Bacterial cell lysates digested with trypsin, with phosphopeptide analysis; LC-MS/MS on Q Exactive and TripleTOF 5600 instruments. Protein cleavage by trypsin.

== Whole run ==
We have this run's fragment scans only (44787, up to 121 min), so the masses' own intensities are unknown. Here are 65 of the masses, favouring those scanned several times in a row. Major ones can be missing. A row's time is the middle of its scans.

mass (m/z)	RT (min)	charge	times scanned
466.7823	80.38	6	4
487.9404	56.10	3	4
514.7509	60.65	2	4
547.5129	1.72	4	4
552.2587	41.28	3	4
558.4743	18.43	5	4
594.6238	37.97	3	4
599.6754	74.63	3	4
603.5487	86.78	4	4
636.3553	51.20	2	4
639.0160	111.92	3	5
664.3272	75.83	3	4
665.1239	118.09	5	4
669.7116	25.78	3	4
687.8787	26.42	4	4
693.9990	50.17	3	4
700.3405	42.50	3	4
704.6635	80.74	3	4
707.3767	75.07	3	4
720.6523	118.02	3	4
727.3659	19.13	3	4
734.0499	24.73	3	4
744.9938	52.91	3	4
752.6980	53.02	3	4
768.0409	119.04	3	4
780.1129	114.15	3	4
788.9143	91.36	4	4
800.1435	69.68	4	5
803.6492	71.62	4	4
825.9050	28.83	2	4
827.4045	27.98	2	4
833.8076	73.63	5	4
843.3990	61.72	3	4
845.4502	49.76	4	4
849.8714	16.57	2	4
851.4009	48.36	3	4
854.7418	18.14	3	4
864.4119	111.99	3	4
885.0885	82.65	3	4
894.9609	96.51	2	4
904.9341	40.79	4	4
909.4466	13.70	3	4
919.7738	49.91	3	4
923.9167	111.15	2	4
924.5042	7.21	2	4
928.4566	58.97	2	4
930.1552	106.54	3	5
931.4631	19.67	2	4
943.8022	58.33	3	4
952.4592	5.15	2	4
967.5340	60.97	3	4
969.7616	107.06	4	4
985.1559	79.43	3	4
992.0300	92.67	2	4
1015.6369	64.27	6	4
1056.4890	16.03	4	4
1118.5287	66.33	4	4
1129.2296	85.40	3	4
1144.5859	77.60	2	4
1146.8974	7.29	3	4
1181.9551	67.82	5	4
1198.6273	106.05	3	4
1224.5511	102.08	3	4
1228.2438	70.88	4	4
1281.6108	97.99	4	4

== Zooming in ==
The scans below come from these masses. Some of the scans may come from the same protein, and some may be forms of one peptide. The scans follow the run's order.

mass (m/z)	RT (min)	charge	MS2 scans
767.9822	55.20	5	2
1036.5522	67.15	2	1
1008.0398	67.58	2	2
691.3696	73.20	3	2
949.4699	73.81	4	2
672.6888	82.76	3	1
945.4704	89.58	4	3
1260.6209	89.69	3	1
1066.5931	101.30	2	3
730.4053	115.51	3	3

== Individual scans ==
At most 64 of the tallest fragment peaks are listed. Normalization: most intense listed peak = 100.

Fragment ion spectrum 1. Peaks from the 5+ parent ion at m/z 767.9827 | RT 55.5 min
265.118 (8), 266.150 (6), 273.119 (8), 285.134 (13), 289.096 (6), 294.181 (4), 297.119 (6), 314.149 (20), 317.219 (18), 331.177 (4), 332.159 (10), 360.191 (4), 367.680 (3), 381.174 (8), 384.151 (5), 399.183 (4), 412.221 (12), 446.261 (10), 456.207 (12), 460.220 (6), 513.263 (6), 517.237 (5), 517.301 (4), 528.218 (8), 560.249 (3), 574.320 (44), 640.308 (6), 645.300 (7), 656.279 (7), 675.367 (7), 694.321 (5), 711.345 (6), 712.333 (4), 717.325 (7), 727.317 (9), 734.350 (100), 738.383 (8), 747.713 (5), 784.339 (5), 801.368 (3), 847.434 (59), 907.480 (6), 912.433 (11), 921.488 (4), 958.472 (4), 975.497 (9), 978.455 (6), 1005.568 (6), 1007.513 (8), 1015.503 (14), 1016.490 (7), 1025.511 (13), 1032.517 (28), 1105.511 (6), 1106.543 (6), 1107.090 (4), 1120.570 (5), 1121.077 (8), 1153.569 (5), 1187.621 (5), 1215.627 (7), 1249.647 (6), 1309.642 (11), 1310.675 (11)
Call: HFNEQVSKLPSVSFSVISM[Oxidation]DLPFSQ[Ammonia-loss]GQIC[Carbamidomethyl]GAEGIK [0.25]; none of these [0.75]
Source protein: a variant or close relative of Thiol peroxidase (tpx, A0A1Q2P2V8), if the peptide is right
Explained peaks: 285.134: b2+; 289.096: internal C[Carbamidomethyl]GA; 297.119: internal Q[Ammonia-loss]GQ; 314.149: internal PFS-H2O; 317.219: y3+; 332.159: internal PFS; 367.680: y7++; 384.151: internal SQ[Ammonia-loss]GQ; 446.261: y4+; 517.301: y5+; 528.218: b4+; 574.320: y6+; 656.279: b5+; 717.325: y7-NH3+; 734.350: y7+; 847.434: y8+; 958.472: y9-NH3+; 975.497: y9+; 1032.517: y10+

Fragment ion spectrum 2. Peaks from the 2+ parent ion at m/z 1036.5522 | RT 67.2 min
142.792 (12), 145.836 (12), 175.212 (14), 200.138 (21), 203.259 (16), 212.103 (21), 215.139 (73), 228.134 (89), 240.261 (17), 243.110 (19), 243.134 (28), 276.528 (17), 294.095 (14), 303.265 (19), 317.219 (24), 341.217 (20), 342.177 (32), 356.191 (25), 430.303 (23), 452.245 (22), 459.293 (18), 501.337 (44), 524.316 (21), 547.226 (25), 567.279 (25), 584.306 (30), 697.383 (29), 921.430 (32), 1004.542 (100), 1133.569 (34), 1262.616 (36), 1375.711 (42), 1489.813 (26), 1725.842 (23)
Call: none found

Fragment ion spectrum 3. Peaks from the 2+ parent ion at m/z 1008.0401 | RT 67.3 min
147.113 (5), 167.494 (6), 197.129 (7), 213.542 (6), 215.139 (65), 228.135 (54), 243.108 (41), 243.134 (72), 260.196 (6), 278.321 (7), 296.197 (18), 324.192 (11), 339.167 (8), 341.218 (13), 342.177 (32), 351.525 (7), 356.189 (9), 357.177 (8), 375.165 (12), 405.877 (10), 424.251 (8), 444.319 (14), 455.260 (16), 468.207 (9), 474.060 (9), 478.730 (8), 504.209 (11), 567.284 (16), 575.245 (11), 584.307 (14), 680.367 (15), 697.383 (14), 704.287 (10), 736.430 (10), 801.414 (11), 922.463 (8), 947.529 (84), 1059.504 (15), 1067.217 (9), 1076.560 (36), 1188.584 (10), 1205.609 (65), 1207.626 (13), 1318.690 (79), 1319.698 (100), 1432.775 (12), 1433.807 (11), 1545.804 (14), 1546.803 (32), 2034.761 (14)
Call: EIVQNILEEPNYEALLK [0.99]
Source protein: Thiol peroxidase (tpx, A0A1Q2P2V8)
Explained peaks: 147.113: y1+; 215.139: a2+; 228.135: internal VQ; 243.108: internal QN; 243.134: b2+; 260.196: y2+; 324.192: b3-H2O+; 341.218: internal IVQ; 342.177: internal VQN; 375.165: internal PNY; 444.319: y4+; 455.260: internal IVQN; 504.209: internal EPNY; 567.284: b5-NH3+; 575.245: internal PNYEA; 584.307: b5+; 680.367: b6-NH3+; 697.383: b6+; 736.430: y6+; 947.529: y8+; 1076.560: y9+; 1188.584: y10-NH3+; 1205.609: y10+; 1318.690: y11+; 1319.698: y11+ iso1; 1545.804: y13+

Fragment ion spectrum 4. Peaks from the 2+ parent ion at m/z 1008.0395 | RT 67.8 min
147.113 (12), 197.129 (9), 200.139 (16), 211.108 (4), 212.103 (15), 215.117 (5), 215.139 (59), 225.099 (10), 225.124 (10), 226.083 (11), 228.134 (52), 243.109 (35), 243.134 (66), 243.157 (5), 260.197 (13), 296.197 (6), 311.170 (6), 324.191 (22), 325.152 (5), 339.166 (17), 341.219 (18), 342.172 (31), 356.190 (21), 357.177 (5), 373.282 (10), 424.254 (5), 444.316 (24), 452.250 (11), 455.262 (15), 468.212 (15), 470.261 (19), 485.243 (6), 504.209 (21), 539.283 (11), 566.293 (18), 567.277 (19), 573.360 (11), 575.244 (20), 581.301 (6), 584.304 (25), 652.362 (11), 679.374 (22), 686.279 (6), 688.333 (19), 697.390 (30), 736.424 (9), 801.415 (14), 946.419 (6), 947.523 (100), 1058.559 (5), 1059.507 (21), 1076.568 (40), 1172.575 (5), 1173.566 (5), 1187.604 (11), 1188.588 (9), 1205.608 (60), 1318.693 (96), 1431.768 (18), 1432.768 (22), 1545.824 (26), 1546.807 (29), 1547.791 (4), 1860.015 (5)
The same precursor as scan 3. Shared peaks include that scan's y2+, y4+, y6+, y8+, y9+, y10+, y11+ and y13+.
Call: EIVQNILEEPNYEALLK [0.99]
Source protein: Thiol peroxidase (tpx, A0A1Q2P2V8)
Explained peaks: 147.113: y1+; 200.139: internal VQ-CO; 212.103: internal PN; 215.139: a2+; 225.124: b2-H2O+; 228.134: internal VQ; 243.109: internal QN; 243.134: b2+; 260.197: y2+; 324.191: b3-H2O+; 341.219: internal IVQ; 373.282: y3+; 444.316: y4+; 452.250: b4-H2O+; 455.262: internal IVQN; 470.261: b4+; 504.209: internal EPNY; 566.293: b5-H2O+; 567.277: b5-NH3+; 573.360: y5+; 575.244: internal PNYEA; 584.304: b5+; 679.374: b6-H2O+; 688.333: internal PNYEAL; 697.390: b6+; 736.424: y6+; 947.523: y8+; 1058.559: y9-H2O+; 1076.568: y9+; 1187.604: y10-H2O+; 1188.588: y10-NH3+; 1205.608: y10+; 1318.693: y11+; 1431.768: y12+; 1432.768: y12+ iso1; 1545.824: y13+

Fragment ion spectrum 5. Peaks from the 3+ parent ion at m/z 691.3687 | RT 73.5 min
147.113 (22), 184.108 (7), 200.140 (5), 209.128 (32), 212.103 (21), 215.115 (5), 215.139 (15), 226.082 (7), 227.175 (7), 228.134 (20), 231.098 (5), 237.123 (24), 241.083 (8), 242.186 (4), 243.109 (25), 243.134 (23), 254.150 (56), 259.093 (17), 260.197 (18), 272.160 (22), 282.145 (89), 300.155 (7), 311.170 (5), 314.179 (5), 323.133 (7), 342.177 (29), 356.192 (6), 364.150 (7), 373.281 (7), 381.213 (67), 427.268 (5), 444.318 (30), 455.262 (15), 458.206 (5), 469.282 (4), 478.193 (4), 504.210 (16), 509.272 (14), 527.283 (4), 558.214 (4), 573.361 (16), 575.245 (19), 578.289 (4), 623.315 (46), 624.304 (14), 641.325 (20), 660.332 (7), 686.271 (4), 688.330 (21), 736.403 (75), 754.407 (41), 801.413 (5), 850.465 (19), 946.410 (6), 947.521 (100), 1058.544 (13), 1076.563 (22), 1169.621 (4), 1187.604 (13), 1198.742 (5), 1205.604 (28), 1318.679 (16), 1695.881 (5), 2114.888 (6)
Call: E[Carbamidomethyl]IVQNILEEPNYEALLK [0.40]; [Carbamidomethyl]-EIVQNILEEPNYEALLK [0.20]; none of these [0.40]
Source protein: Thiol peroxidase (tpx, A0A1Q2P2V8), if the peptide is right
Explained peaks (best match): 147.113: y1+; 184.108: internal PN-CO; 200.140: internal VQ-CO; 212.103: internal PN; 215.115: internal QN-CO; 215.139: internal LE-CO; 227.175: internal IL; 228.134: internal VQ; 231.098: internal EE-CO; 241.083: internal EE-H2O; 242.186: y2-H2O+; 243.109: internal QN; 243.134: internal LE; 259.093: internal EE; 260.197: y2+; 272.160: a2+; 282.145: b2-H2O+; 300.155: b2+; 342.177: internal VQN; 356.192: internal QNI; 364.150: internal YEA; 373.281: y3+; 381.213: b3-H2O+; 444.318: y4+; 455.262: internal IVQN; 478.193: internal NYEA; 504.210: internal EPNY; 509.272: b4-H2O+; 527.283: b4+; 573.361: y5+; 575.245: internal PNYEA; 623.315: b5-H2O+; 624.304: b5-NH3+; 641.325: b5+; 688.330: internal PNYEAL; 736.403: b6-H2O+; 754.407: b6+; 850.465: y7+; 947.521: y8+; 1058.544: y9-H2O+; 1076.563: y9+; 1187.604: y10-H2O+; 1205.604: y10+; 1318.679: y11+

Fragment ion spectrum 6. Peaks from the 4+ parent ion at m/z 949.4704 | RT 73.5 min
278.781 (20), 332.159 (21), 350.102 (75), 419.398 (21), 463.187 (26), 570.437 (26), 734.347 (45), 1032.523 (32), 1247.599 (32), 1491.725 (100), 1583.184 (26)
Call: HFNEQAGKLPSVSFSVISM[Oxidation]DLPFSQGQIC[Carbamidomethyl]GAEGIK [0.60]; none of these [0.40]
Source protein: Thiol peroxidase (tpx, A0A1Q2P2V8), if the peptide is right
Explained peaks: 332.159: internal PFS; 350.102: internal SM[Oxidation]D; 463.187: internal ISM[Oxidation]D; 734.347: y7+; 1032.523: y10+; 1247.599: y12+; 1491.725: y14+

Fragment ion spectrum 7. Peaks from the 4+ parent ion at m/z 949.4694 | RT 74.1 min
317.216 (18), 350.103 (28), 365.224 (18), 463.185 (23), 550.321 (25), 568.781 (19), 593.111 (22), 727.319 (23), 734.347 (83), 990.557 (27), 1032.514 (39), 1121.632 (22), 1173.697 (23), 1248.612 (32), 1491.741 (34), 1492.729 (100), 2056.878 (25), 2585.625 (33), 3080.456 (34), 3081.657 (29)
Call: HFNEQAGKLPSVSFSVISM[Oxidation]DLPFSQGQIC[Carbamidomethyl]GAEGIK [0.60]; none of these [0.40]
Source protein: Thiol peroxidase (tpx, A0A1Q2P2V8), if the peptide is right
Explained peaks: 317.216: y3+; 350.103: internal SM[Oxidation]D; 463.185: internal ISM[Oxidation]D; 727.319: b6+; 734.347: y7+; 1032.514: y10+; 1491.741: y14+

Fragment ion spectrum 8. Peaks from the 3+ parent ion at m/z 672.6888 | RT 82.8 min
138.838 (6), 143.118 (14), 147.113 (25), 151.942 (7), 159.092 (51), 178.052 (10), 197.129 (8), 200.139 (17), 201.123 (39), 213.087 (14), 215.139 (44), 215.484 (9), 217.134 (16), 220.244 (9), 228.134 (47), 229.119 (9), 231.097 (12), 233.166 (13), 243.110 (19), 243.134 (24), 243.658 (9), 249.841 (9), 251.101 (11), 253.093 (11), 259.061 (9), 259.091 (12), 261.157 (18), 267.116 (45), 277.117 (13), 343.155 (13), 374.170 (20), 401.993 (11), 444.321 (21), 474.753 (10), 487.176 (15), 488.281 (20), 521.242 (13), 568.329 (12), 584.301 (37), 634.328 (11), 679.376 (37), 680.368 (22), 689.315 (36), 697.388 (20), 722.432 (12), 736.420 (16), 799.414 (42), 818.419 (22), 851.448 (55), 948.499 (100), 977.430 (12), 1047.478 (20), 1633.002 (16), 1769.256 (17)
Call: EIVQNILEEPDYEALLK [0.99]
Source protein: Thiol peroxidase (tpx, A0A1Q2P2V8) (or a close relative)
Explained peaks: 147.113: y1+; 215.139: a2+; 243.134: b2+; 444.321: y4+; 474.753: y8++; 584.301: b5+; 679.376: b6-H2O+; 680.368: b6-NH3+; 689.315: internal PDYEAL; 697.388: b6+; 736.420: y6+; 851.448: y7+; 948.499: y8+

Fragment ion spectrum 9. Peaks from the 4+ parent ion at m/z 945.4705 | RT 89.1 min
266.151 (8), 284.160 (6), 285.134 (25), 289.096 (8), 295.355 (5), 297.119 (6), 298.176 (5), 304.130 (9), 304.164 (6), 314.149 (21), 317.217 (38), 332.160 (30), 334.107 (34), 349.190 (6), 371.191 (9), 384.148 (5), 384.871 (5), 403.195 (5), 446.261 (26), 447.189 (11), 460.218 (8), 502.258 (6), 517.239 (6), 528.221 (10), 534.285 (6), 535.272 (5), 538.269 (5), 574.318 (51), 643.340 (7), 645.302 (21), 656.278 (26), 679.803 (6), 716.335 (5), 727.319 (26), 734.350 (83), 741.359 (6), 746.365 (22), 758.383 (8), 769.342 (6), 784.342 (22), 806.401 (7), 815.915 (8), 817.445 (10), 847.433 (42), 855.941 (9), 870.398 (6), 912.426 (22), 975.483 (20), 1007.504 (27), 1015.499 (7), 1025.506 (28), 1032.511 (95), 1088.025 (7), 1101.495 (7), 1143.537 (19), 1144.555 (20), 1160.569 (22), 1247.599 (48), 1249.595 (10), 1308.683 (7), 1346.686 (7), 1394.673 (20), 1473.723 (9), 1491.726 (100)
Call: HFNEQAGKLPSVSFSVISMDLPFSQGQIC[Carbamidomethyl]GAEGIK [0.99]
Source protein: Thiol peroxidase (tpx, A0A1Q2P2V8)
Explained peaks: 266.151: internal PSV-H2O; 284.160: internal PSV; 285.134: b2+; 289.096: internal C[Carbamidomethyl]GA; 298.176: internal LPS; 314.149: internal PFS-H2O; 317.217: y3+; 332.160: internal PFS; 334.107: internal SMD; 371.191: internal PSVS; 446.261: y4+; 447.189: internal ISMD; 460.218: internal PFSQ; 517.239: internal PFSQG; 528.221: b4+; 574.318: y6+; 645.302: internal PFSQGQ; 656.278: b5+; 716.335: y7-H2O+; 727.319: b6+; 734.350: y7+; 746.365: y14++; 784.342: b7+; 806.401: b15-H2O++; 847.433: y8+; 855.941: b16-H2O++; 912.426: b8+; 975.483: y9+; 1007.504: b9-H2O+; 1015.499: y10-NH3+; 1025.506: b9+; 1032.511: y10+; 1088.025: b20++; 1143.537: y11-NH3+; 1144.555: b21++; 1160.569: y11+; 1247.599: y12+; 1308.683: b12+; 1394.673: y13+; 1473.723: y14-H2O+; 1491.726: y14+

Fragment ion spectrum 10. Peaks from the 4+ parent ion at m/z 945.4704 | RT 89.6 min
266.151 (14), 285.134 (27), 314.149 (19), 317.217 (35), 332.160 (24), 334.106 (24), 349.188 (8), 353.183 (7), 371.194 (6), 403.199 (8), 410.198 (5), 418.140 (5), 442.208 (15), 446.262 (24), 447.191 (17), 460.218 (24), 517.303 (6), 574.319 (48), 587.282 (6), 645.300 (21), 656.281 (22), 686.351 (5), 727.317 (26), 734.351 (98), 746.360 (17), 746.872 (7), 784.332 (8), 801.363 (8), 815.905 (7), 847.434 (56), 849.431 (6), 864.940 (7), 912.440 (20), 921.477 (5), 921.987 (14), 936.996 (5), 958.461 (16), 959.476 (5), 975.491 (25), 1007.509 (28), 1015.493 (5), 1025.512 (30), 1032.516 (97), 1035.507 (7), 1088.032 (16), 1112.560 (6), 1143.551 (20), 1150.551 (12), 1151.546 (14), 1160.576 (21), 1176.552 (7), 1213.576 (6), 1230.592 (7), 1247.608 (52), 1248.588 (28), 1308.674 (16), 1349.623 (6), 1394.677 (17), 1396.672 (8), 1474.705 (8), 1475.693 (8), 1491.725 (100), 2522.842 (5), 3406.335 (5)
Same precursor as scan 9. Shared peaks include scan 9's y8+, y9+, y10+, y11+, y12+, y13+, y14+ and y14++.
Call: HFNEQAGKLPSVSFSVISMDLPFSQGQIC[Carbamidomethyl]GAEGIK [0.99]
Source protein: Thiol peroxidase (tpx, A0A1Q2P2V8)
Explained peaks: 285.134: b2+; 314.149: internal PFS-H2O; 317.217: y3+; 332.160: internal PFS; 334.106: internal SMD; 371.194: internal PSVS; 418.140: internal C[Carbamidomethyl]GAE; 446.262: y4+; 447.191: internal ISMD; 460.218: internal PFSQ; 517.303: y5+; 574.319: y6+; 645.300: internal PFSQGQ; 656.281: b5+; 727.317: b6+; 734.351: y7+; 746.360: y14++; 784.332: b7+; 847.434: y8+; 864.940: b16++; 912.440: b8+; 921.477: b17++; 958.461: y9-NH3+; 975.491: y9+; 1007.509: b9-H2O+; 1015.493: y10-NH3+; 1025.512: b9+; 1032.516: y10+; 1088.032: b20++; 1143.551: y11-NH3+; 1160.576: y11+; 1230.592: y12-NH3+; 1247.608: y12+; 1308.674: b12+; 1394.677: y13+; 1474.705: y14-NH3+; 1491.725: y14+

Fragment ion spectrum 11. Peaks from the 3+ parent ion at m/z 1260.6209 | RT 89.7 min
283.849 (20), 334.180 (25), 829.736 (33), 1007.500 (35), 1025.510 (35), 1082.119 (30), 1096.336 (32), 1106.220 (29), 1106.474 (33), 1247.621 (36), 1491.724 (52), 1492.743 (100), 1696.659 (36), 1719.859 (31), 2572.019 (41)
Call: HFNEQAGKLPSVSFSVISMDLPFSQGQIC[Carbamidomethyl]GAEGIK isolated at M+1 [0.60]; none of these [0.40]
Source protein: Thiol peroxidase (tpx, A0A1Q2P2V8), if the peptide is right
Explained peaks: 1007.500: b9-H2O+; 1025.510: b9+; 1247.621: y12+; 1491.724: y14+; 1719.859: y16+

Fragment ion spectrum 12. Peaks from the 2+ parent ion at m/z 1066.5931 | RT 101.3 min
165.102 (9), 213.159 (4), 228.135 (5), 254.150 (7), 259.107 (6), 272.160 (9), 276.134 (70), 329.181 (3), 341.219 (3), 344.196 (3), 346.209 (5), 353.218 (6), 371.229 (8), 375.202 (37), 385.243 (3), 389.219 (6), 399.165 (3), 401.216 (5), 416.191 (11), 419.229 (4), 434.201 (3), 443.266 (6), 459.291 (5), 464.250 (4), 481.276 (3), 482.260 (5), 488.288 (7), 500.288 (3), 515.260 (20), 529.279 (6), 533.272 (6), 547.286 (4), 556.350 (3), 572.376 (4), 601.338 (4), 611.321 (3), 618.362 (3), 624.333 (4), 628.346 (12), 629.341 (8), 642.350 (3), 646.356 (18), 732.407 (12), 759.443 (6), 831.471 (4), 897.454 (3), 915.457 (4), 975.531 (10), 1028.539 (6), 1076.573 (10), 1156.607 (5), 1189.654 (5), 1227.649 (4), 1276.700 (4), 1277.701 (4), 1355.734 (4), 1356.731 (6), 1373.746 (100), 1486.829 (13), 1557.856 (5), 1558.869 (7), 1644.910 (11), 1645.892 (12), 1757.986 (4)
Call: FQVISALPSLTGSVC[Carbamidomethyl]LLQAK [0.99]
Source protein: Thiol peroxidase (tpx, A0A1Q2P2V8)
Explained peaks: 213.159: internal VI; 228.135: internal QV; 254.150: internal ISA-H2O; 259.107: b2-NH3+; 272.160: internal ISA; 276.134: b2+; 329.181: y3-NH3+; 341.219: internal QVI; 346.209: y3+; 371.229: internal VISA; 375.202: b3+; 385.243: internal ISAL; 459.291: y4+; 488.288: b4+; 515.260: internal C[Carbamidomethyl]LLQ; 572.376: y5+; 618.362: a6+; 628.346: b6-H2O+; 646.356: b6+; 732.407: y6+; 759.443: b7+; 831.471: y7+; 975.531: y9+; 1076.573: y10+; 1189.654: y11+; 1276.700: y12+; 1277.701: y12+ iso1; 1355.734: y13-H2O+; 1356.731: y13-NH3+; 1373.746: y13+; 1486.829: y14+; 1557.856: y15+; 1558.869: y15+ iso1; 1644.910: y16+; 1757.986: y17+

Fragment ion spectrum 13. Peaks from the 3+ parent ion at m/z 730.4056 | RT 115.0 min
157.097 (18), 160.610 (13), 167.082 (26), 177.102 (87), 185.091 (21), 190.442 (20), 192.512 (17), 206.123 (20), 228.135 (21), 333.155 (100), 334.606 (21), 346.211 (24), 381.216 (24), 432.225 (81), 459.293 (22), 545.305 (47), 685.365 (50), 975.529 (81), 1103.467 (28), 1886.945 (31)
Call: [Carbamidomethyl]-FQVISALPSLTGSVC[Carbamidomethyl]LLQAK [0.40]; none of these [0.60]
Source protein: Thiol peroxidase (tpx, A0A1Q2P2V8), if the peptide is right
Explained peaks: 157.097: internal PS-CO; 167.082: internal PS-H2O; 177.102: a1+; 185.091: internal PS; 228.135: internal QV; 333.155: b2+; 346.211: y3+; 432.225: b3+; 459.293: y4+; 545.305: b4+; 685.365: b6-H2O+; 975.529: y9+

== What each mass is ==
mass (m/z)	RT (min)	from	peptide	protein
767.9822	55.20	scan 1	HFNEQVSKLPSVSFSVISM[Oxidation]DLPFSQ[Ammonia-loss]GQIC[Carbamidomethyl]GAEGIK (only a guess)	a variant or close relative of tpx, if the peptide is right
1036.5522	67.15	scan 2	unassigned	-
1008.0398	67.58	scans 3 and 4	EIVQNILEEPNYEALLK	tpx
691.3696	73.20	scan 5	E[Carbamidomethyl]IVQNILEEPNYEALLK (only a guess)	tpx, if the peptide is right
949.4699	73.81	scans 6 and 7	HFNEQAGKLPSVSFSVISM[Oxidation]DLPFSQGQIC[Carbamidomethyl]GAEGIK (uncertain)	tpx, if the peptide is right
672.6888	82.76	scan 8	EIVQNILEEPDYEALLK	tpx (or a close relative)
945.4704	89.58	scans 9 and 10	HFNEQAGKLPSVSFSVISMDLPFSQGQIC[Carbamidomethyl]GAEGIK	tpx
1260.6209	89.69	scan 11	HFNEQAGKLPSVSFSVISMDLPFSQGQIC[Carbamidomethyl]GAEGIK isolated at M+1 (uncertain)	tpx, if the peptide is right
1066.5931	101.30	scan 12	FQVISALPSLTGSVC[Carbamidomethyl]LLQAK	tpx
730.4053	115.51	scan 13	[Carbamidomethyl]-FQVISALPSLTGSVC[Carbamidomethyl]LLQAK (only a guess)	tpx, if the peptide is right

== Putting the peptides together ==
- Scans 3, 4, 8, 9, 10 and 12: 4 peptides of Thiol peroxidase (tpx, A0A1Q2P2V8). These scans cover residues 46-100 and 147-163 of its 166 residues. 1 of the peptides could also come from a close relative. Scans 1, 5, 6, 7, 11 and 13 may belong here too.